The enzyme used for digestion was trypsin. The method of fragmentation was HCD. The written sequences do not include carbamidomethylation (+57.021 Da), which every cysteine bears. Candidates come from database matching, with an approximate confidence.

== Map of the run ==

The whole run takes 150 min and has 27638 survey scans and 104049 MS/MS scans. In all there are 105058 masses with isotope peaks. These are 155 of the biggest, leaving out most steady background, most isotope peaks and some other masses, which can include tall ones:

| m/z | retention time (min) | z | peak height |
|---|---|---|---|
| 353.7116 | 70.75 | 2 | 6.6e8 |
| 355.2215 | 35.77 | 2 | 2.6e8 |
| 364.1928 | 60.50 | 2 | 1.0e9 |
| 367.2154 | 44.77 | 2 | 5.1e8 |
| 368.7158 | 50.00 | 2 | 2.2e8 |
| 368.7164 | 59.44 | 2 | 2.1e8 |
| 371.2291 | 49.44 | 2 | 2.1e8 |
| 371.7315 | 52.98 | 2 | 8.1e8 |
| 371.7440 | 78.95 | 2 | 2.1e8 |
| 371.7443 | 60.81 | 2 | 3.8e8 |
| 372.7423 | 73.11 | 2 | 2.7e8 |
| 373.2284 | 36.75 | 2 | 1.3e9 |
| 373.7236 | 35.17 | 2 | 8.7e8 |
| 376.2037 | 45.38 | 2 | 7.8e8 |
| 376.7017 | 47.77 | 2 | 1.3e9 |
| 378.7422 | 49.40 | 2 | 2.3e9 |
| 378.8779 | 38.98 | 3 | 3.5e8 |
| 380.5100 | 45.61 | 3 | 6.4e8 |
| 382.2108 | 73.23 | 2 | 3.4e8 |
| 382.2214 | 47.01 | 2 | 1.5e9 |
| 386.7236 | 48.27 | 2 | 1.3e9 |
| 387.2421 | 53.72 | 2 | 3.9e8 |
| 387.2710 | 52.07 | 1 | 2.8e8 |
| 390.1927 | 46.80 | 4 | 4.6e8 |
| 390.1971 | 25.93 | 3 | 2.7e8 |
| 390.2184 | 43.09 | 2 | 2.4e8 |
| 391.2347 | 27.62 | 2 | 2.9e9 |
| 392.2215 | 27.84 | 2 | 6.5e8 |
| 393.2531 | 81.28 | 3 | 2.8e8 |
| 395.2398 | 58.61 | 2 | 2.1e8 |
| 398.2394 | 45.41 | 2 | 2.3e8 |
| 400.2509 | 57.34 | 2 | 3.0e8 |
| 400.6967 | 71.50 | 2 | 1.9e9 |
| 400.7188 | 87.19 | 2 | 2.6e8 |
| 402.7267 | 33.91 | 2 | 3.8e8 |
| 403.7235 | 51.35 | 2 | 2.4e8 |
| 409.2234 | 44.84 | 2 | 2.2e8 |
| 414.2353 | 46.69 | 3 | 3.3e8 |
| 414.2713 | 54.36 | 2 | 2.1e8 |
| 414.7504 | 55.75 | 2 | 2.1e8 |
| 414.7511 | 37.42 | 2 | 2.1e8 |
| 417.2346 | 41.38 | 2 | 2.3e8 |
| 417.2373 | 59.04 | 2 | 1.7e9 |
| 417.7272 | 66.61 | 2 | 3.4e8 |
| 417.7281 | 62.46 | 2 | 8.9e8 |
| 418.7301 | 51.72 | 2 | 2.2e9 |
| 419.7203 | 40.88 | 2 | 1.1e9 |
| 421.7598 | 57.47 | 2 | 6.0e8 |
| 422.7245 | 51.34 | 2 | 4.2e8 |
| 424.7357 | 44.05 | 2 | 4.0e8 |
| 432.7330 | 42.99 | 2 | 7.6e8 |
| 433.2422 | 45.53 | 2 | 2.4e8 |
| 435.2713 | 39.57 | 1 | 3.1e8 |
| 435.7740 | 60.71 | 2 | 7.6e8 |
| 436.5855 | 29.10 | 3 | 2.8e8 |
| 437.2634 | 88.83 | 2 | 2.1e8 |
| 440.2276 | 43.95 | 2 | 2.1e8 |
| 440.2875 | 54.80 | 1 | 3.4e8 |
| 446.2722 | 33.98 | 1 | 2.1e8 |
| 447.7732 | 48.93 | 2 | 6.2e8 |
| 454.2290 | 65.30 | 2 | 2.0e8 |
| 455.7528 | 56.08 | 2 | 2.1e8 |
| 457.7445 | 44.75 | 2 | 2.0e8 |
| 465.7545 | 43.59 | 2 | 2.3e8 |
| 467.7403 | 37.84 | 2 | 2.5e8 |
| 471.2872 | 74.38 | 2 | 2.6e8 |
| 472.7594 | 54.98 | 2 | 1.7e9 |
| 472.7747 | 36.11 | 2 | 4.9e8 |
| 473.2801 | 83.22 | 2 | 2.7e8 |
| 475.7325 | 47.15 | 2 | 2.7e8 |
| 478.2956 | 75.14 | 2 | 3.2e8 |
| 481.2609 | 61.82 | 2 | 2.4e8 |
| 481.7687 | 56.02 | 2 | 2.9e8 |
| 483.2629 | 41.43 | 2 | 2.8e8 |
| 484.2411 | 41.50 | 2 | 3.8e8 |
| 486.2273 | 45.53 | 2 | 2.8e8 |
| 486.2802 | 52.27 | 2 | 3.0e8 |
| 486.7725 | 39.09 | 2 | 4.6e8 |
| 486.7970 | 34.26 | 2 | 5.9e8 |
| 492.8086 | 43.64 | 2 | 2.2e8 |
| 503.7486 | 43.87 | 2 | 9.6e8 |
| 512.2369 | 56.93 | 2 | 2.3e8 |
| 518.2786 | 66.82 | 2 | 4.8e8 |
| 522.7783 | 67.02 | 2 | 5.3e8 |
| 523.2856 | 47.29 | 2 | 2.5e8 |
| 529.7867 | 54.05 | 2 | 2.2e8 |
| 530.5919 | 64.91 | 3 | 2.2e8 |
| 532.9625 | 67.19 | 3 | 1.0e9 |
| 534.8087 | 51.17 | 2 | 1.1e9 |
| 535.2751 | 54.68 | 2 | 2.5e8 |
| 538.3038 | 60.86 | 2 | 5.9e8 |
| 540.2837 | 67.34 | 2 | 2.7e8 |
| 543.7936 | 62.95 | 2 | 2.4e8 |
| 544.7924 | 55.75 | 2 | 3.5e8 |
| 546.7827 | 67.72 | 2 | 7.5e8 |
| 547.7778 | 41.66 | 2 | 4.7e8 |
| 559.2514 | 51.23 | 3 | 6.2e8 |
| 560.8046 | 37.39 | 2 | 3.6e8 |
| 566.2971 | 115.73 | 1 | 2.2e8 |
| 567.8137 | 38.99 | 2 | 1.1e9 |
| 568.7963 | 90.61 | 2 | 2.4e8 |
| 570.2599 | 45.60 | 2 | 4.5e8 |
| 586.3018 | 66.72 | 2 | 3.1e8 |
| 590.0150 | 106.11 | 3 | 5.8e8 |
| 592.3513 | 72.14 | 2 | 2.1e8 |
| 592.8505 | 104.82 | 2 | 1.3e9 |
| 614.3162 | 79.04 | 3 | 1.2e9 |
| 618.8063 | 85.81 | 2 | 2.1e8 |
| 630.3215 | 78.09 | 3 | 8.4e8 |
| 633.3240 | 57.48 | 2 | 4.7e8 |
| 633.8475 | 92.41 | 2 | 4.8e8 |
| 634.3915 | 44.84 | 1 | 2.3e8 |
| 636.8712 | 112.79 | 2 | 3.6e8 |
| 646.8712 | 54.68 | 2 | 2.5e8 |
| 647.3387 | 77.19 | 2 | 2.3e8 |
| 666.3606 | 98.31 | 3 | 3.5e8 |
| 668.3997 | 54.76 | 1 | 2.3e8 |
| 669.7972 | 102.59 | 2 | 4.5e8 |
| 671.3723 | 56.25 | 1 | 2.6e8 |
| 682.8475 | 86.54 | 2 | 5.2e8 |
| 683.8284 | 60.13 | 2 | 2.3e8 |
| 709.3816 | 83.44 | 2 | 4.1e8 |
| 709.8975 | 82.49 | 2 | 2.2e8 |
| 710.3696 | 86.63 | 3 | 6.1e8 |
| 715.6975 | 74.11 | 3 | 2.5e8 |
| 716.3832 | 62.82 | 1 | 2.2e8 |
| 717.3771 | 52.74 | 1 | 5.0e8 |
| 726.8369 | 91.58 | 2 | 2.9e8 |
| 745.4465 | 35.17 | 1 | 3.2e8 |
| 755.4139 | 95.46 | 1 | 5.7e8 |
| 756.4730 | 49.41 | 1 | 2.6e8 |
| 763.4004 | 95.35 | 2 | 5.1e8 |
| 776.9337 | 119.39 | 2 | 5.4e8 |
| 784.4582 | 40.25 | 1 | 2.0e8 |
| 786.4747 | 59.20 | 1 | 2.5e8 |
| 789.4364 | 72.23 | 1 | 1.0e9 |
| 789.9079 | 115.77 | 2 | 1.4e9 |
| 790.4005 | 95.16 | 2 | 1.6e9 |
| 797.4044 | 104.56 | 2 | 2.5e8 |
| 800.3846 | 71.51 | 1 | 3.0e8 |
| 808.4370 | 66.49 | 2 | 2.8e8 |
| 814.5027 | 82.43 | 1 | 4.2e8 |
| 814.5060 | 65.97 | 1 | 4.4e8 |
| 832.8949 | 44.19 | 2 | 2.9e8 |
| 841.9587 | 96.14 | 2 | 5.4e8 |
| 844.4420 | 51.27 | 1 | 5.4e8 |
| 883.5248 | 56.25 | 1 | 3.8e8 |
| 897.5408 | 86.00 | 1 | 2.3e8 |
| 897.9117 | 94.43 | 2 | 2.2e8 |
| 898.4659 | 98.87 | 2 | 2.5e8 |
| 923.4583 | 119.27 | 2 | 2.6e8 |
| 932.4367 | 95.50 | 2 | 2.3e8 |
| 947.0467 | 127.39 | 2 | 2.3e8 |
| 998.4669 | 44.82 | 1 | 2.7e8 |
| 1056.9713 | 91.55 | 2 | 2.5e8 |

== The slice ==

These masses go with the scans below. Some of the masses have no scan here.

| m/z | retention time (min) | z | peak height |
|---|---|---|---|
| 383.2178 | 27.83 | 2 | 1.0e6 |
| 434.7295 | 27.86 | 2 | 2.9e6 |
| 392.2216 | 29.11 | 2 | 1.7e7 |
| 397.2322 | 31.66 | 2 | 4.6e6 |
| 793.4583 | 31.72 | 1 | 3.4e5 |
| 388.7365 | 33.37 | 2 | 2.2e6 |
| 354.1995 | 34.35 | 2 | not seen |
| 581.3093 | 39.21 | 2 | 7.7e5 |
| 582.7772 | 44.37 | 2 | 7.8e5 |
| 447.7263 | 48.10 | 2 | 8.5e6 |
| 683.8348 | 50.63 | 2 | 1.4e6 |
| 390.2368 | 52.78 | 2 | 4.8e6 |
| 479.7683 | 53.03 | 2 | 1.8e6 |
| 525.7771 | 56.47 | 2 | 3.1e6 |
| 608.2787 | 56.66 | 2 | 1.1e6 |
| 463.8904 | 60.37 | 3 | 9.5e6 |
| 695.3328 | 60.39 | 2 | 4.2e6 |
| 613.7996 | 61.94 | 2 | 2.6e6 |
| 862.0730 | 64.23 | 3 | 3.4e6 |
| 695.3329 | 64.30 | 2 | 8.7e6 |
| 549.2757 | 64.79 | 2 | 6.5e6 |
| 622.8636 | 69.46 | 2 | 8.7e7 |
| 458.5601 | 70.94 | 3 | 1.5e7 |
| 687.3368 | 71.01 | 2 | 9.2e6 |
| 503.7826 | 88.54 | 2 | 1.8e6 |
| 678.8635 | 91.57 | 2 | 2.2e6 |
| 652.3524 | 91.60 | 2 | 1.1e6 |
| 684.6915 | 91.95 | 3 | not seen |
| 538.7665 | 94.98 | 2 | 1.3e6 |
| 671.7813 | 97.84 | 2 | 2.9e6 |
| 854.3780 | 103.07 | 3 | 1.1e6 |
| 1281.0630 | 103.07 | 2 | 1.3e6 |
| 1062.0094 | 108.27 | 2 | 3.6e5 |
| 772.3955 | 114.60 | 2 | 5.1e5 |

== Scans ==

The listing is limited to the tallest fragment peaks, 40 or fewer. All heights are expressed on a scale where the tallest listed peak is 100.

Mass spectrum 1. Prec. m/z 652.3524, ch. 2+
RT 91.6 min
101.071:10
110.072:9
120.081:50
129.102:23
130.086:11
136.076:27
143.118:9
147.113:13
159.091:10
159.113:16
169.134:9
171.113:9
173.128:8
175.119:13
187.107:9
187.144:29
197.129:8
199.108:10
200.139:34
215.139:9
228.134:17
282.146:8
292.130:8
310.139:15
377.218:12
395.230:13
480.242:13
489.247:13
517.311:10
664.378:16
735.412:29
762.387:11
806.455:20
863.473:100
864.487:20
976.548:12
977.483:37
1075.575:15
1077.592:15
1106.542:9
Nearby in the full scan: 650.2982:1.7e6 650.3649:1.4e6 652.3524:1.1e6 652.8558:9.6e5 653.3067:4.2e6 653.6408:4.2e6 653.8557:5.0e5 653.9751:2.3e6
ID: EPTIGAAFLTQR, very strong, 99%
Peaks accounted for: 101.07 = Q immonium; 120.08 = F immonium; 143.12 = internal-IG-CO; 171.11 = internal-IG; 175.12 = y1; 187.14 = internal-TI-CO; 197.13 = internal-TI-H2O; 199.11 = a2; 215.14 = internal-TI; 310.14 = b3-H2O; 480.24 = b5-H2O; 517.31 = y4; 664.38 = y5; 735.41 = y6; 806.46 = y7; 863.47 = y8; 976.55 = y9; 1077.59 = y10

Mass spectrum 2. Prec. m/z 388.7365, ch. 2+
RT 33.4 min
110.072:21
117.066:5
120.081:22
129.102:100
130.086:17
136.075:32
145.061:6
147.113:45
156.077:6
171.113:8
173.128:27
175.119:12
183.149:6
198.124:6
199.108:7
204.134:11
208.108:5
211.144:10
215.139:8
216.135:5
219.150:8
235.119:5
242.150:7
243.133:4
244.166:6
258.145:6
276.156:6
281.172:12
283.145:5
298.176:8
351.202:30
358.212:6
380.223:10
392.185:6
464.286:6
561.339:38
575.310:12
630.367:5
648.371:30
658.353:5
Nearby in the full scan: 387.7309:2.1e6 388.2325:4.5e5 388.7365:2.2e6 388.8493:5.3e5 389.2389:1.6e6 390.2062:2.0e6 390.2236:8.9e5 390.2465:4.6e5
ID: KSPLFGK, very strong, 99%
Peaks accounted for: 120.08 = F immonium; 129.10 = y1-H2O; 130.09 = y1-NH3; 147.11 = y1; 183.15 = internal-PL-CO; 198.12 = b2-H2O; 199.11 = b2-NH3; 204.13 = y2; 211.14 = internal-PL; 216.14 = b2; 281.17 = y5^2; 298.18 = internal-SPL; 351.20 = y3; 358.21 = internal-PLF; 380.22 = p-NH3^2; 464.29 = y4; 561.34 = y5; 630.37 = b6; 648.37 = y6

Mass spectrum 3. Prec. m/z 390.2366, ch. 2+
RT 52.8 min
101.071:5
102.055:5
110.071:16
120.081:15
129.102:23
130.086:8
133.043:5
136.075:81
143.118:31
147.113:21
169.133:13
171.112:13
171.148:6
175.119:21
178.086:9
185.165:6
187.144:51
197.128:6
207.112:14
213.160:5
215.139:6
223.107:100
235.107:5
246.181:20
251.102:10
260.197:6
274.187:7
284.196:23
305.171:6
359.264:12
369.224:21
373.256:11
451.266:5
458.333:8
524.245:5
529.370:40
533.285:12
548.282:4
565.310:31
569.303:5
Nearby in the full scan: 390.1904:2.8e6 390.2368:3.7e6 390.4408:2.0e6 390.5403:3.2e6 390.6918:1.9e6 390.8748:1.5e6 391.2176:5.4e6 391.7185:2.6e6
ID: SYAVIVK, very strong, 99%
Peaks accounted for: 129.10 = y1-H2O; 130.09 = y1-NH3; 136.08 = Y immonium; 143.12 = internal-AV-CO; 147.11 = y1; 171.11 = internal-AV; 185.17 = internal-VI-CO; 207.11 = internal-YA-CO; 213.16 = internal-VI; 223.11 = a2; 235.11 = internal-YA; 246.18 = y2; 251.10 = b2; 284.20 = internal-AVI; 359.26 = y3; 458.33 = y4; 529.37 = y5

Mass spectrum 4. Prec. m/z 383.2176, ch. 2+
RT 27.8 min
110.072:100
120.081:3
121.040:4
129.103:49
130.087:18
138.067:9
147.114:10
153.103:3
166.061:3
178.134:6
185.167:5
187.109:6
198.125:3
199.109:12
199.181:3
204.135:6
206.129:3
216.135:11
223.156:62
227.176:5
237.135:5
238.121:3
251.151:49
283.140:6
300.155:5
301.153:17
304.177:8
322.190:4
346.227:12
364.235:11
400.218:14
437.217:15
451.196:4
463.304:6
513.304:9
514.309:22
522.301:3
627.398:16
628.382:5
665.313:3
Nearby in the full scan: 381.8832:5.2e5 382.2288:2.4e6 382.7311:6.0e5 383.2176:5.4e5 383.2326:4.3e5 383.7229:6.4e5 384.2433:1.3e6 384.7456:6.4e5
ID: HLADLS(-18.01)K, strong, 90%
Peaks accounted for: 110.07 = H immonium; 129.10 = y1-H2O; 130.09 = y1-NH3; 147.11 = y1; 198.13 = y2-H2O; 199.11 = y2-NH3; 216.14 = y2; 223.16 = a2; 251.15 = b2; 300.16 = internal-LAD; 304.18 = b3-H2O; 322.19 = b3; 437.22 = b4

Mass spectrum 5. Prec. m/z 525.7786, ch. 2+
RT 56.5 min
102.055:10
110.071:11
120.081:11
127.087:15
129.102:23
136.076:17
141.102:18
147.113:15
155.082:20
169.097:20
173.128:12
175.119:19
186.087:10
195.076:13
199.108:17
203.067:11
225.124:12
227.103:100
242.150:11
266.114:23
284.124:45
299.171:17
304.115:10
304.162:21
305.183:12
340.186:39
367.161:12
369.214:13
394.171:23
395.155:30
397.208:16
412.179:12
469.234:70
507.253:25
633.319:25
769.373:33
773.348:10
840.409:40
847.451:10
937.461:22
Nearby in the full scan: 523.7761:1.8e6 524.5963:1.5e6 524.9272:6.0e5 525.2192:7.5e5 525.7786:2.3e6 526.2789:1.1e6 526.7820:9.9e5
ID: IPAYDSVTGK, very strong, 99%
Peaks accounted for: 129.10 = y1-H2O; 136.08 = Y immonium; 147.11 = y1; 305.18 = y3; 469.23 = y9^2; 769.37 = y7; 840.41 = y8; 937.46 = y9

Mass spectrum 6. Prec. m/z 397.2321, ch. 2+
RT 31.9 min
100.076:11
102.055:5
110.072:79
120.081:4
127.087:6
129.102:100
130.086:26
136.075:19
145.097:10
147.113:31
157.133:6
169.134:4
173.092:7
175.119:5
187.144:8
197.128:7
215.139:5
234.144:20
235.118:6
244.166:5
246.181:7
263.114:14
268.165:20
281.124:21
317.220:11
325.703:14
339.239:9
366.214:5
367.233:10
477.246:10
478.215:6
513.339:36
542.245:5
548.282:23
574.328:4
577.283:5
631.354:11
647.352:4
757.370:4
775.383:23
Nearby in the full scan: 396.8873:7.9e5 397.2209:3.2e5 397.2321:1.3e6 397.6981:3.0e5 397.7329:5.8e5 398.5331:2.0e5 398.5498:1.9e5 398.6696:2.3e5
ID: (+42.01)-THPVAVK, very strong, 99%
Peaks accounted for: 110.07 = H immonium; 129.10 = y1-H2O; 130.09 = y1-NH3; 147.11 = y1; 169.13 = internal-PV-CO; 197.13 = internal-PV; 235.12 = internal-HP; 246.18 = y2; 263.11 = b2-H2O; 268.17 = internal-PVA; 281.12 = b2; 317.22 = y3; 325.70 = y6^2; 367.23 = internal-PVAV; 477.25 = b4; 513.34 = y5; 548.28 = b5; 647.35 = b6

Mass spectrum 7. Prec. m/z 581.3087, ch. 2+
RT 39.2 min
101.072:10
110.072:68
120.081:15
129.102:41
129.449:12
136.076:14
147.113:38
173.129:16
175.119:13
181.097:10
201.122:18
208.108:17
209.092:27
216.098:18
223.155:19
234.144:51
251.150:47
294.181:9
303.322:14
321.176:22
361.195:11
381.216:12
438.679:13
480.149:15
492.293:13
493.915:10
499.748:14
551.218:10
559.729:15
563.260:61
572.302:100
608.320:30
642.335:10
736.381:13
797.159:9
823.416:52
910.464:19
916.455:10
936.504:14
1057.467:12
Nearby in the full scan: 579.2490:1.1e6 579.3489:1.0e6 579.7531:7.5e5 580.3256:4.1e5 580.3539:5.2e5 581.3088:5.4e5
ID: QPISQSSISSK, very strong, 98%
Peaks accounted for: 101.07 = a1; 129.10 = y1-H2O; 147.11 = y1; 173.13 = internal-IS-CO; 201.12 = internal-IS; 208.11 = b2-H2O; 209.09 = b2-NH3; 216.10 = internal-SQ; 234.14 = y2; 321.18 = y3; 572.30 = p-H2O^2; 608.32 = y6; 736.38 = y7; 823.42 = y8; 910.46 = b9-H2O; 936.50 = y9

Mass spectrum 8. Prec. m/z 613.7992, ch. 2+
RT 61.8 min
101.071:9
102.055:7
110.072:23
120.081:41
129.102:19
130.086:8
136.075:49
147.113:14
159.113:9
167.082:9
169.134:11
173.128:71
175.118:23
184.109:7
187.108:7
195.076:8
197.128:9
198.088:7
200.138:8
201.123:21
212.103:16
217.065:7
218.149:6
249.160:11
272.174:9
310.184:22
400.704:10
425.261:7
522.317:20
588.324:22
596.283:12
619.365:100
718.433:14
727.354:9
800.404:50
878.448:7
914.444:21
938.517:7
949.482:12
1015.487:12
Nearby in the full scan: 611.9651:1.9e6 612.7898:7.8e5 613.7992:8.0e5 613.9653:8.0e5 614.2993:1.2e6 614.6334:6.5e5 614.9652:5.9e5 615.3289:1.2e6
ID: NPTNPDWINR, very strong, 99%
Peaks accounted for: 175.12 = y1; 184.11 = a2; 195.08 = b2-NH3; 212.10 = b2; 400.70 = y6^2; 588.32 = y4; 800.40 = y6; 914.44 = y7; 1015.49 = y8

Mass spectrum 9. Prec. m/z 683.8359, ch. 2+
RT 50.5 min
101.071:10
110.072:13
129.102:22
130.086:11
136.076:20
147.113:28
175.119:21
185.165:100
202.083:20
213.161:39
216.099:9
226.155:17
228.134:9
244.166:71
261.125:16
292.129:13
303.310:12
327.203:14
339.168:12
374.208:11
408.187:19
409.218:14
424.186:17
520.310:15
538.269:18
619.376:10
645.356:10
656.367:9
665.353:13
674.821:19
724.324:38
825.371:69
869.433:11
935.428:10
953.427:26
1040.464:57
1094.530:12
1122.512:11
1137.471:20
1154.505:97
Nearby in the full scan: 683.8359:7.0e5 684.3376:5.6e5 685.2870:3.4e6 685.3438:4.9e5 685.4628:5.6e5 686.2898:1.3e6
ID: VINSQTGEESFR, very strong, 99%
Peaks accounted for: 101.07 = Q immonium; 175.12 = y1; 185.17 = a2; 202.08 = internal-NS; 213.16 = b2; 216.10 = internal-SQ; 228.13 = internal-IN; 327.20 = b3; 409.22 = y3; 674.82 = p-H2O^2; 724.32 = y6; 825.37 = y7; 935.43 = y8-H2O; 953.43 = y8; 1040.46 = y9; 1137.47 = y10-NH3; 1154.51 = y10

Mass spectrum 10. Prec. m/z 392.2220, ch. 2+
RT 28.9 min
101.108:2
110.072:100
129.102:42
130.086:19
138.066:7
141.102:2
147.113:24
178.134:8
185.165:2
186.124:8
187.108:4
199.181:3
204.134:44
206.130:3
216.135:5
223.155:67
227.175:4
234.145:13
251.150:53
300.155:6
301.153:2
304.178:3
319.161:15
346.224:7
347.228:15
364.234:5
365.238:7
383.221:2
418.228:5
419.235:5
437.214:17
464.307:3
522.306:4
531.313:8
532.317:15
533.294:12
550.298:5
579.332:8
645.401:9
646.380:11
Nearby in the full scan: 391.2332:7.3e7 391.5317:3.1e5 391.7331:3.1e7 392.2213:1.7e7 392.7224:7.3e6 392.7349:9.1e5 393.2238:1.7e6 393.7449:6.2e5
Against scan 4, this peptide measures about 18.01 Da heavier. Shared peaks include scan 4's b2, b4 and y1. Shifted by that mass: scan 4's y2 to 234.15.
ID: HLADLSK, very strong, 99%
Peaks accounted for: 101.11 = K immonium; 110.07 = H immonium; 129.10 = y1-H2O; 130.09 = y1-NH3; 147.11 = y1; 216.14 = y2-H2O; 223.16 = a2; 234.15 = y2; 251.15 = b2; 300.16 = internal-LAD; 304.18 = b3-H2O; 347.23 = y3; 383.22 = p-H2O^2; 437.21 = b4; 522.31 = a5; 533.29 = y5; 550.30 = b5; 646.38 = y6
Probable co-eluting peptide: HIIVDGK, charge 2, m/z 391.23; its peaks: 204.13 = y2; 319.16 = y3; 364.23 = b3; 418.23 = y4; 531.31 = y5

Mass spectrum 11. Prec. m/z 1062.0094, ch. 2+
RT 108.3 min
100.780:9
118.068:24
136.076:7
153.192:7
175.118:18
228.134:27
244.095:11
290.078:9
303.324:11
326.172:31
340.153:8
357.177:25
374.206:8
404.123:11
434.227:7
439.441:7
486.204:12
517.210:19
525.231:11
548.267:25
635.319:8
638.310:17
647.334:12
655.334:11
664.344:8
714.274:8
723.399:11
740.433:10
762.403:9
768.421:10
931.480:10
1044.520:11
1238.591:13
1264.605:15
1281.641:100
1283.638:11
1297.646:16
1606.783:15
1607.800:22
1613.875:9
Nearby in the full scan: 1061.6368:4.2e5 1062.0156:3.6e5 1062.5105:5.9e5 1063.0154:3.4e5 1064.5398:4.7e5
ID: LNECPLDPGGYFIVNGTEK, strong, 90%
Peaks accounted for: 136.08 = Y immonium; 228.13 = b2; 244.10 = internal-NE; 290.08 = internal-EC; 326.17 = internal-PLD; 340.15 = b3-NH3; 357.18 = b3; 404.12 = internal-NEC; 434.23 = y4; 486.20 = internal-CPLD; 517.21 = b4; 548.27 = y5; 635.32 = internal-PGGYFI; 647.33 = y6; 1264.61 = y12-NH3; 1281.64 = y12; 1606.78 = y15; 1607.80 = y15 13C

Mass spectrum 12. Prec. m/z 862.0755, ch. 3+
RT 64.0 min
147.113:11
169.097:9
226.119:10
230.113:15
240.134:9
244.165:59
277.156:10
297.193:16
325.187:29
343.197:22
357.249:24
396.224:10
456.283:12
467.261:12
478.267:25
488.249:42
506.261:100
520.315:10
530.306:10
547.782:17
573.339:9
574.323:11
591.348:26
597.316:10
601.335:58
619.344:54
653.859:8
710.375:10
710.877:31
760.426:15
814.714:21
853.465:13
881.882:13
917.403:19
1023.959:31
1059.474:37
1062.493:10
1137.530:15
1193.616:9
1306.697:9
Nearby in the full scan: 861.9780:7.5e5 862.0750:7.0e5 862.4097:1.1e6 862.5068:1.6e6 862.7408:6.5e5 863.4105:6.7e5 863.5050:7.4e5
ID: AAPAGVAGGVAGGEAGEAEAEKEEEEAK, strong, 90%
Peaks accounted for: 147.11 = y1; 240.13 = b3; 467.26 = b6; 814.71 = y26^3; 881.88 = y17^2; 917.40 = y18^2; 1023.96 = y21^2; 1059.47 = y22^2; 1062.49 = y9; 1137.53 = y24^2

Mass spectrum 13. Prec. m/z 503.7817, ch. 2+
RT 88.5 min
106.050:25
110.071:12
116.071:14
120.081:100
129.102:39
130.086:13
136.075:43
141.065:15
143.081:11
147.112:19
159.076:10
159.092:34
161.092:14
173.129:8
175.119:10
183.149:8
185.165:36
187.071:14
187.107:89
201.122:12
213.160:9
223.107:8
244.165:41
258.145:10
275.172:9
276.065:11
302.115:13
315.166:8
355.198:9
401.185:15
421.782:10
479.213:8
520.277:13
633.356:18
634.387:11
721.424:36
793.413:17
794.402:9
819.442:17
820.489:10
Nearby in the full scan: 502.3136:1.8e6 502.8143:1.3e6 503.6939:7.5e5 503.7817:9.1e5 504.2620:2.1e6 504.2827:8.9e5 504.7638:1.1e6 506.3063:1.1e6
ID: ADVSINFLK, very strong, 99%
Peaks accounted for: 120.08 = F immonium; 129.10 = y1-H2O; 130.09 = y1-NH3; 147.11 = y1; 159.08 = a2; 187.07 = b2; 258.15 = a3; 315.17 = internal-SIN; 634.39 = y5; 721.42 = y6; 820.49 = y7

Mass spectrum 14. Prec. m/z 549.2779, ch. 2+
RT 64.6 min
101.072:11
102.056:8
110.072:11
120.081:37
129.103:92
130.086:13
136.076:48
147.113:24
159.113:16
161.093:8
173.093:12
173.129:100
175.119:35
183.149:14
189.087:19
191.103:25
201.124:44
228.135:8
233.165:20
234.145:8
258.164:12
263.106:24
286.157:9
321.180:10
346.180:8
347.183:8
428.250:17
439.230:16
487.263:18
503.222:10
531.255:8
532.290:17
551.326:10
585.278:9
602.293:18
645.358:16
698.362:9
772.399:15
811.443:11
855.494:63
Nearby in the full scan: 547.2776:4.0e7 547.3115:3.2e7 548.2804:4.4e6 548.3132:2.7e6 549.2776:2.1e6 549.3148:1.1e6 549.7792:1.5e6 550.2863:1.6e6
ID: TVAGGAYTVSTA, weak, 60%
Peaks accounted for: 136.08 = Y immonium; 173.09 = y2-H2O; 173.13 = a2; 191.10 = y2; 201.12 = b2; 228.14 = internal-VAG; 439.23 = b6-H2O; 602.29 = b7-H2O

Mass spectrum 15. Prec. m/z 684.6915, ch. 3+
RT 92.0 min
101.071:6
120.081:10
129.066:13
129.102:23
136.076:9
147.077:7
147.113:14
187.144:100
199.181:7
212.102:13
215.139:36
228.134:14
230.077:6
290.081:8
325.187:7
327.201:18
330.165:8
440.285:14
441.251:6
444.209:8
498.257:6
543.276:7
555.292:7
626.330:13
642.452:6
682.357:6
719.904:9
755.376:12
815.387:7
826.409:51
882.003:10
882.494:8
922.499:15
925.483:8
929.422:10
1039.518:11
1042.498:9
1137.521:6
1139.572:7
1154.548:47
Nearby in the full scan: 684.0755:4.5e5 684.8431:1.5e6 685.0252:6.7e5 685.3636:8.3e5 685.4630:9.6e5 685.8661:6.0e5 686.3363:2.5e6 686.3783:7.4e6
ID: ECPNIAGFIKPHIDEALK, weak, 60%
Peaks accounted for: 120.08 = F immonium; 129.10 = y1-H2O; 147.11 = y1; 290.08 = b2; 719.90 = y13^2; 882.00 = y16^2; 922.50 = y8

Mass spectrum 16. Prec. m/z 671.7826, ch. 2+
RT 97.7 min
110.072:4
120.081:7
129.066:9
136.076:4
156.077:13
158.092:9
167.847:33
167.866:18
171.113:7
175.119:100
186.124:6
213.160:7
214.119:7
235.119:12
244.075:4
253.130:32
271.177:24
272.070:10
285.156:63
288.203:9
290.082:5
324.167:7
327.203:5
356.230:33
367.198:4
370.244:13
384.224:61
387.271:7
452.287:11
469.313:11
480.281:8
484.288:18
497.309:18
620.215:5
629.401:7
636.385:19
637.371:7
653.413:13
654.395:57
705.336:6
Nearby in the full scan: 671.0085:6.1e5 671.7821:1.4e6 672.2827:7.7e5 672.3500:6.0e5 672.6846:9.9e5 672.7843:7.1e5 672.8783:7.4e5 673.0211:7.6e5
ID: ECSNFSFFAPH, strong, 90%
Peaks accounted for: 110.07 = H immonium; 120.08 = F immonium; 156.08 = y1; 235.12 = y2-H2O; 253.13 = y2; 272.07 = b2-H2O; 290.08 = b2; 324.17 = y3; 620.22 = b5-H2O; 705.34 = y6

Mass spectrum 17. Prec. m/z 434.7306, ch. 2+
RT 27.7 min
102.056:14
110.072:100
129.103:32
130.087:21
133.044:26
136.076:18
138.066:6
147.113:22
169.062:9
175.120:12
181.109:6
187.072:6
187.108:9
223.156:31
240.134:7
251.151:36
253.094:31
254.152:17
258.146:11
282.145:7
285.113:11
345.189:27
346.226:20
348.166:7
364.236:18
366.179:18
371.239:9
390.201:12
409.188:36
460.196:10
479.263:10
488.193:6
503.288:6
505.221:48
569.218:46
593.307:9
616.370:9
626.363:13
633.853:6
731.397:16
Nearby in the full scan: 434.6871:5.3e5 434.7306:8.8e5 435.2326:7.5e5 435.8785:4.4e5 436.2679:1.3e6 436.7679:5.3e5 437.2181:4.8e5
ID: HDLINEK, very strong, 99%
Peaks accounted for: 102.06 = E immonium; 110.07 = H immonium; 129.10 = y1-H2O; 130.09 = y1-NH3; 147.11 = y1; 240.13 = b4^2; 253.09 = b2; 258.15 = y2-H2O; 348.17 = b3-H2O; 366.18 = b3; 390.20 = y3; 479.26 = b4; 503.29 = y4; 593.31 = b5; 616.37 = y5; 731.40 = y6

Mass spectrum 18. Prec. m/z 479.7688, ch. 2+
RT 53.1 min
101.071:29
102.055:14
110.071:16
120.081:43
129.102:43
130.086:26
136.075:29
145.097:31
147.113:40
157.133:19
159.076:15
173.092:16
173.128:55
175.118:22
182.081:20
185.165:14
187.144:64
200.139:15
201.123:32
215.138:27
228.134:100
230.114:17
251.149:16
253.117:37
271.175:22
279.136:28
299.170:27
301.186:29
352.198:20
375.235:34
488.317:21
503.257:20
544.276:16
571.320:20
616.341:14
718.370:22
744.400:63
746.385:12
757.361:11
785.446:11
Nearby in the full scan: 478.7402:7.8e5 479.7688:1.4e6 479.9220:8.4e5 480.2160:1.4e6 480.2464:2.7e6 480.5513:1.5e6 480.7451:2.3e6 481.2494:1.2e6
ID: TLSLTNGPR, strong, 90%
Peaks accounted for: 175.12 = y1; 187.14 = a2; 215.14 = b2; 544.28 = y5; 744.40 = y7

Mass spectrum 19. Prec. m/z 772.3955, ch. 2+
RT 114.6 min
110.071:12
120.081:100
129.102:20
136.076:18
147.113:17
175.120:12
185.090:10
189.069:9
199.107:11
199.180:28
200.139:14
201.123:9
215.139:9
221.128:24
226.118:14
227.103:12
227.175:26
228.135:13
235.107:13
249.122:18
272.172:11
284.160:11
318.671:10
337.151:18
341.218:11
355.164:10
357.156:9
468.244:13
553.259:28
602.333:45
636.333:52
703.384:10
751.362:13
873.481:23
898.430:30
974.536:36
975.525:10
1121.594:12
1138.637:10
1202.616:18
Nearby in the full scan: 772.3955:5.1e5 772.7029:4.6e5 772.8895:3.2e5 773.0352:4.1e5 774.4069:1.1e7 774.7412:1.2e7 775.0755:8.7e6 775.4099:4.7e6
ID: GMFSFTGLTPQMVK, strong, 90%
Peaks accounted for: 120.08 = F immonium; 129.10 = y1-H2O; 147.11 = y1; 189.07 = b2; 602.33 = y5; 703.38 = y6; 873.48 = y8; 974.54 = y9; 1121.59 = y10

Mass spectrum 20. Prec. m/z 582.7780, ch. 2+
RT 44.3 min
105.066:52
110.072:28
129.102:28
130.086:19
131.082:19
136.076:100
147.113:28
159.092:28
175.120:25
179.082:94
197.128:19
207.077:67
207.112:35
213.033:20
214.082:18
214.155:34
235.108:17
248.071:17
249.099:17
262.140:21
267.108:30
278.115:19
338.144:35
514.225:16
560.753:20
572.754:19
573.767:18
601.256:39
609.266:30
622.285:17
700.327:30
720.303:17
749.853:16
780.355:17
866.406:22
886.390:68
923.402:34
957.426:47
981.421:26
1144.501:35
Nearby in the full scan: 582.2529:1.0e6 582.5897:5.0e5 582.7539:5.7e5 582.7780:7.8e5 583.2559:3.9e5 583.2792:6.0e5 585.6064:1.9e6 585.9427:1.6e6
ID: QIWQSNTCK, strong, 90%
Peaks accounted for: 129.10 = y1-H2O; 130.09 = y1-NH3; 147.11 = y1; 159.09 = W immonium; 214.16 = a2; 573.77 = p-H2O^2; 609.27 = y5; 720.30 = y6-NH3; 923.40 = y7

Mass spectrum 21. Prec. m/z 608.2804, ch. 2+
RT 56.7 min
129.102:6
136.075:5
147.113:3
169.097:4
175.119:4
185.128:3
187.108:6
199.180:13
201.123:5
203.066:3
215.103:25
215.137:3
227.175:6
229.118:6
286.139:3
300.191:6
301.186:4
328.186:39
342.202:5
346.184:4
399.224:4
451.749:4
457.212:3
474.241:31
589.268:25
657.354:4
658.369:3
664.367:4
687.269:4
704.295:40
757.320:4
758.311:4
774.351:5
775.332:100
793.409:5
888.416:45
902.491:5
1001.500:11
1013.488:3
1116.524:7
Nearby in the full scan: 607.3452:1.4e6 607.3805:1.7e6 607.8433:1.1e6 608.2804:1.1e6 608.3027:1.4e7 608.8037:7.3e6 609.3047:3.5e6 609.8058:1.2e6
ID: SDGYEYTVGPK, strong, 90%
Peaks accounted for: 129.10 = y1-H2O; 136.08 = Y immonium; 147.11 = y1; 203.07 = b2; 301.19 = y3; 664.37 = y6; 793.41 = y7; 1013.49 = y9

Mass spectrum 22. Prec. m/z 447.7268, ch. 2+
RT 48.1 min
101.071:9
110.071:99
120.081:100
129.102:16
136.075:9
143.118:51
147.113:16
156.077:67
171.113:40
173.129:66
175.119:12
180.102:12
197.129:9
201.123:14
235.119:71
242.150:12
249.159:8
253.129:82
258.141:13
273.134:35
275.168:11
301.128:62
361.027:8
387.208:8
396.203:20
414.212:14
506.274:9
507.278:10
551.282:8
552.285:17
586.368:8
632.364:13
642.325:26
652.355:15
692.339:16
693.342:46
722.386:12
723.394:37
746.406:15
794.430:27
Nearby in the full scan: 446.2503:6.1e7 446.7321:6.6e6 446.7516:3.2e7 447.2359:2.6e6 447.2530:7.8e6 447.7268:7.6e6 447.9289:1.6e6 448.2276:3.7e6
ID: HYILDPH, strong, 90%
Peaks accounted for: 110.07 = H immonium; 136.08 = Y immonium; 156.08 = y1; 235.12 = y2-H2O; 253.13 = y2; 273.13 = a2; 301.13 = b2; 396.20 = b3-H2O; 414.21 = b3; 642.33 = b5

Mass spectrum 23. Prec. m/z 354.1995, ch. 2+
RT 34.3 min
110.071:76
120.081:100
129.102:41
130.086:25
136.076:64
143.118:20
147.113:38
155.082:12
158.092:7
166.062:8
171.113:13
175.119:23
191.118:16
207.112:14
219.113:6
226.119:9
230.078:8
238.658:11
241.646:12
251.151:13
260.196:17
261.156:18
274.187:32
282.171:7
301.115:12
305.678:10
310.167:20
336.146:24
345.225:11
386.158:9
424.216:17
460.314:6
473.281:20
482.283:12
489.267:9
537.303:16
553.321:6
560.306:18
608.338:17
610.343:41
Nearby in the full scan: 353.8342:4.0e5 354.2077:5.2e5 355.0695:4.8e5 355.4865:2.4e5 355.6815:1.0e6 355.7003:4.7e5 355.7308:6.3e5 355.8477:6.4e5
ID: PGAHLGR, very strong, 98%
Peaks accounted for: 110.07 = H immonium; 155.08 = b2; 158.09 = y1-NH3; 175.12 = y1; 226.12 = b3; 241.65 = y4^2; 305.68 = y6^2; 345.23 = y3; 482.28 = y4; 553.32 = y5; 610.34 = y6

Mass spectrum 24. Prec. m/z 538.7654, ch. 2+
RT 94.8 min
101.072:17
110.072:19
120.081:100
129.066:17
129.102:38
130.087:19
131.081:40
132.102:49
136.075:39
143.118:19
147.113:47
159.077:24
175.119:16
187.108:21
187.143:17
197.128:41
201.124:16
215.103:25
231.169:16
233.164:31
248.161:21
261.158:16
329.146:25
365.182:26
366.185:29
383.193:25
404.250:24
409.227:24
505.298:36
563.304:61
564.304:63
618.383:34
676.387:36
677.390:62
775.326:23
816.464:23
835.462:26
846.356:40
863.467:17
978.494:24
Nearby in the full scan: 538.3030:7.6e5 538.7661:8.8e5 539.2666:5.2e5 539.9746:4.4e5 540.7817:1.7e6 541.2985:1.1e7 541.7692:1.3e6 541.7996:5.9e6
ID: GDDNAVTGVTK, moderate, 75%
Peaks accounted for: 129.10 = y1-H2O; 130.09 = y1-NH3; 147.11 = y1; 248.16 = y2; 404.25 = y4; 505.30 = y5

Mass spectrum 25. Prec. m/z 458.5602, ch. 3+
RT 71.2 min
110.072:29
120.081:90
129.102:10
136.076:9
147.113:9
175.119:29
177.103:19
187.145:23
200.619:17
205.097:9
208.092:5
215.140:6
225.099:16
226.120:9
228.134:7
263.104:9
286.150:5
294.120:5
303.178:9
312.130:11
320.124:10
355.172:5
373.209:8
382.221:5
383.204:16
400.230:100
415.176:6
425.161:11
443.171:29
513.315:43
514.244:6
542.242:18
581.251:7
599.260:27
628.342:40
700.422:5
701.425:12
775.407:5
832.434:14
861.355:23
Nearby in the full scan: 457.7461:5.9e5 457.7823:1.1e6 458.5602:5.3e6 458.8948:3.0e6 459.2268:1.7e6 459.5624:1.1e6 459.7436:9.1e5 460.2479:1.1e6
ID: HSSMVGFDLPQR, very strong, 99%
Peaks accounted for: 110.07 = H immonium; 120.08 = F immonium; 175.12 = y1; 177.10 = internal-GF-CO; 200.62 = y3^2; 205.10 = internal-GF; 225.10 = b2; 226.12 = internal-PQ; 263.10 = internal-FD; 286.15 = y2-NH3; 294.12 = b3-H2O; 303.18 = y2; 312.13 = b3; 320.12 = internal-GFD; 382.22 = y3-H2O; 383.20 = y3-NH3; 400.23 = y3; 415.18 = a4; 425.16 = b4-H2O; 443.17 = b4; 513.32 = y4; 514.24 = a5; 542.24 = b5; 581.25 = b6-H2O; 599.26 = b6; 628.34 = y5; 775.41 = y6; 832.43 = y7; 861.36 = b8

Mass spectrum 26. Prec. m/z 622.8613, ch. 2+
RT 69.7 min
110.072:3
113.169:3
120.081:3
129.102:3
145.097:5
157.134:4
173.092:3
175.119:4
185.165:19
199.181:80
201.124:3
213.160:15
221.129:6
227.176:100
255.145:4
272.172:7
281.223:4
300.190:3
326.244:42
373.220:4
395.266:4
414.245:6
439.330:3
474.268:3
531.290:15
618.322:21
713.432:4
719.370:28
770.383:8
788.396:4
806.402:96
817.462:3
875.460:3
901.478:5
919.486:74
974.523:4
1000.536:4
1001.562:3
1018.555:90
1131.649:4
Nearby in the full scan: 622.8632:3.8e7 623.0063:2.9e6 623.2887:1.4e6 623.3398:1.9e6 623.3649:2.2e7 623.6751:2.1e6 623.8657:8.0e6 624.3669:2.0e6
ID: IIVLSTSGTTPR, very strong, 99%
Peaks accounted for: 175.12 = y1; 185.17 = internal-IV-CO; 199.18 = a2; 201.12 = internal-LS; 213.16 = internal-IV; 227.18 = b2; 255.15 = y2-NH3; 272.17 = y2; 300.19 = internal-VLS; 326.24 = b3; 373.22 = y3; 439.33 = b4; 474.27 = y4; 531.29 = y5; 618.32 = y6; 719.37 = y7; 788.40 = y8-H2O; 806.40 = y8; 901.48 = y9-H2O; 919.49 = y9; 1000.54 = y10-H2O; 1018.56 = y10; 1131.65 = y11

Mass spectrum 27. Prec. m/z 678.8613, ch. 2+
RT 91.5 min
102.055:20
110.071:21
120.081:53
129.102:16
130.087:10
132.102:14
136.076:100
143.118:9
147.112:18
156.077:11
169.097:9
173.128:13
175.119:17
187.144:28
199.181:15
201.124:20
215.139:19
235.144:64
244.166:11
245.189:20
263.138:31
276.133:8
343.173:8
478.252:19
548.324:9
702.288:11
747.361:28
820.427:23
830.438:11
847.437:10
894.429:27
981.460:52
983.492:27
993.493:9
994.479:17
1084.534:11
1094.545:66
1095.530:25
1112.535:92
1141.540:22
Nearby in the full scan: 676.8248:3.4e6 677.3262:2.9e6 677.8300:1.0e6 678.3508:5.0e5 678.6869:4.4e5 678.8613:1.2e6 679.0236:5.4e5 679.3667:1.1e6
ID: SPILHNTGYEIL, moderate, 70%
Peaks accounted for: 102.06 = E immonium; 110.07 = H immonium; 132.10 = y1; 136.08 = Y immonium; 245.19 = y2; 548.32 = b5; 820.43 = b8; 983.49 = b9; 1094.55 = b10-H2O; 1095.53 = b10-NH3; 1112.54 = b10

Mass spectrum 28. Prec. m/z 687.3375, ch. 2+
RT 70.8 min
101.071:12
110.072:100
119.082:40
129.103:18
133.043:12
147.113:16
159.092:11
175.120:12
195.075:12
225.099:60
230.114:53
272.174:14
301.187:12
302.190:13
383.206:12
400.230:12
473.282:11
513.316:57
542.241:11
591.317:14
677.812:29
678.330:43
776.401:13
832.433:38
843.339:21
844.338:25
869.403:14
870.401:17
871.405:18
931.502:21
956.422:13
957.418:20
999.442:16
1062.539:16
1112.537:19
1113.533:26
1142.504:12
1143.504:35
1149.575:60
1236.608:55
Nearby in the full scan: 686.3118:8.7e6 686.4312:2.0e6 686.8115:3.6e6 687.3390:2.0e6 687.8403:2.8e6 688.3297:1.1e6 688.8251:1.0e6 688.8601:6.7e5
The same neutral mass as scan 25, at another charge and at about the same time. Shared peaks include scan 25's b2, b5, y1, y3, y4 and y7.
ID: HSSMVGFDLPQR, very strong, 99%
Peaks accounted for: 101.07 = Q immonium; 110.07 = H immonium; 175.12 = y1; 225.10 = b2; 383.21 = y3-NH3; 400.23 = y3; 513.32 = y4; 542.24 = b5; 678.33 = p-H2O^2; 832.43 = y7; 843.34 = b8-H2O; 931.50 = y8; 1062.54 = y9; 1149.58 = y10; 1236.61 = y11

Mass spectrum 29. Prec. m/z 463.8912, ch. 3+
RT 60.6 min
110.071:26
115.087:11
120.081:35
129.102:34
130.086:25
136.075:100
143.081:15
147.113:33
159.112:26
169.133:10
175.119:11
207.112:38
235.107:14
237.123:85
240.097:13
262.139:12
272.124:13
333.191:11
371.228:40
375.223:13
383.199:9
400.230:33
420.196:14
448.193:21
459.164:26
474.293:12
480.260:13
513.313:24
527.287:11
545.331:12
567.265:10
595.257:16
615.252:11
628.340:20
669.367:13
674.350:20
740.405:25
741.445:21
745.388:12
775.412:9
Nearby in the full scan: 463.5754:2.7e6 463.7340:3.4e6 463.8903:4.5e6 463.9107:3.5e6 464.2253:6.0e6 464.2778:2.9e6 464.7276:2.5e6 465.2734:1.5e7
Compared with scan 28, the neutral mass is about 15.99 Da heavier. The peaks in common include scan 28's y1, y3 and y4.
ID: HSSM(+15.99)VGFDLPQR, very strong, 98%
Peaks accounted for: 110.07 = H immonium; 120.08 = F immonium; 175.12 = y1; 383.20 = y3-NH3; 400.23 = y3; 459.16 = b4; 513.31 = y4; 615.25 = b6; 628.34 = y5; 775.41 = y6

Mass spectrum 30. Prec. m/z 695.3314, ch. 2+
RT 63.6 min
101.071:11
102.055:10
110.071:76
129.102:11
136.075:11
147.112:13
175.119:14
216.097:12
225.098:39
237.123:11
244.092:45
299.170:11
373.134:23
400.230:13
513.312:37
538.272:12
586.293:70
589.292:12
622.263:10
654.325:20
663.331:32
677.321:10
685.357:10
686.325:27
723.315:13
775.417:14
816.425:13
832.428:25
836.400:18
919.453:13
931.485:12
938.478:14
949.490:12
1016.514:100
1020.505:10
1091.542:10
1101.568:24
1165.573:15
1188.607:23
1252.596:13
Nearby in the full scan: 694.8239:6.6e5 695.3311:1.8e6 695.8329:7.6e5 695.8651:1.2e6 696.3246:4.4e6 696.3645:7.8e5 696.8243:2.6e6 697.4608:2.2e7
Same neutral mass as scan 29, in a different charge state, but 3 min later. Shared peaks include that scan's y1, y3, y4 and y6.
ID: HSSM(+15.99)VGFDLPQR, very strong, 99%
Peaks accounted for: 101.07 = Q immonium; 110.07 = H immonium; 175.12 = y1; 225.10 = b2; 400.23 = y3; 513.31 = y4; 663.33 = p-CH4SO^2; 686.33 = p-H2O^2; 775.42 = y6; 832.43 = y7; 931.49 = y8; 1101.57 = y10-CH4SO; 1165.57 = y10; 1188.61 = y11-CH4SO; 1252.60 = y11

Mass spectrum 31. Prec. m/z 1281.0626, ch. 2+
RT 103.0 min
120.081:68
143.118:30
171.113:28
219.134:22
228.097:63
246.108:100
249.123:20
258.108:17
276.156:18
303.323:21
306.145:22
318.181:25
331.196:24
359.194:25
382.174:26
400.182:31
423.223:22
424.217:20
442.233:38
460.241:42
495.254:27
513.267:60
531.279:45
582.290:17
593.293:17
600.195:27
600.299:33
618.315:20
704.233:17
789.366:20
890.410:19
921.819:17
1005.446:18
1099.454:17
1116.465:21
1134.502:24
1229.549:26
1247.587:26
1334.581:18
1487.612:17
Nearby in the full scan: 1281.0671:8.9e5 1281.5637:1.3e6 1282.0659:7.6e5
ID: SSALTASGNTDELSGNNDESSTFGIS, very strong, 99%
Peaks accounted for: 120.08 = F immonium; 143.12 = internal-GI-CO; 171.11 = internal-GI; 219.13 = y2; 228.10 = b3-H2O; 246.11 = b3; 249.12 = internal-TF; 276.16 = y3; 306.15 = internal-TFG; 318.18 = internal-FGI; 331.20 = a4; 359.19 = b4; 423.22 = y4; 442.23 = b5-H2O; 460.24 = b5; 513.27 = b6-H2O; 531.28 = b6; 593.29 = y6-H2O; 600.30 = b7-H2O; 618.32 = b7; 789.37 = b9; 890.41 = b10; 1005.45 = b11; 1116.47 = b12-H2O; 1134.50 = b12; 1229.55 = b13-H2O; 1247.59 = b13

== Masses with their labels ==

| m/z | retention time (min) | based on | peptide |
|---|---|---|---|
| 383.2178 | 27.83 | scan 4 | HLADLS(-18.01)K |
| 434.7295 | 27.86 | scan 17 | HDLINEK |
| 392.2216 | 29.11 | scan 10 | HLADLSK |
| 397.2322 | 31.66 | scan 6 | (+42.01)-THPVAVK |
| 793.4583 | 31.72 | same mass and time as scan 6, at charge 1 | (+42.01)-THPVAVK |
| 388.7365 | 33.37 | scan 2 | KSPLFGK |
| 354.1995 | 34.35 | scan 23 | PGAHLGR |
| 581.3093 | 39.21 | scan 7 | QPISQSSISSK |
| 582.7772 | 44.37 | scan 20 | QIWQSNTCK |
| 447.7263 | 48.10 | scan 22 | HYILDPH |
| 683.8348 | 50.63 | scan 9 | VINSQTGEESFR |
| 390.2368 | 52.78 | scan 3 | SYAVIVK |
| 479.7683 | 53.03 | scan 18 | TLSLTNGPR |
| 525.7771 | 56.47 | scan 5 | IPAYDSVTGK |
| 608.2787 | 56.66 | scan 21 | SDGYEYTVGPK |
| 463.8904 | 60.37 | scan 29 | HSSM(+15.99)VGFDLPQR |
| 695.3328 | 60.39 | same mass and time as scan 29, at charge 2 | HSSM(+15.99)VGFDLPQR |
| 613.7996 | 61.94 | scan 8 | NPTNPDWINR |
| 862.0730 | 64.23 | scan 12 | AAPAGVAGGVAGGEAGEAEAEKEEEEAK |
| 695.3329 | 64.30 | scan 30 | HSSM(+15.99)VGFDLPQR |
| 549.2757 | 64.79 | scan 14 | TVAGGAYTVSTA (uncertain) |
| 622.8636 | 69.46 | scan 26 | IIVLSTSGTTPR |
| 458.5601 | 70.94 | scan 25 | HSSMVGFDLPQR |
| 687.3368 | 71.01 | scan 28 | HSSMVGFDLPQR |
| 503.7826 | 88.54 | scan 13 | ADVSINFLK |
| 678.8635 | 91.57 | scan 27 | SPILHNTGYEIL (uncertain) |
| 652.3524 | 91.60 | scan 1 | EPTIGAAFLTQR |
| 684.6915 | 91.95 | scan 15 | ECPNIAGFIKPHIDEALK (uncertain) |
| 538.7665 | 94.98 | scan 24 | GDDNAVTGVTK (uncertain) |
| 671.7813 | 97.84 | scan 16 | ECSNFSFFAPH |
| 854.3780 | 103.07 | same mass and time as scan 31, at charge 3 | SSALTASGNTDELSGNNDESSTFGIS |
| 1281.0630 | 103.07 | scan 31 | SSALTASGNTDELSGNNDESSTFGIS |
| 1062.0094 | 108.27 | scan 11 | LNECPLDPGGYFIVNGTEK |
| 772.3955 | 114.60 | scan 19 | GMFSFTGLTPQMVK |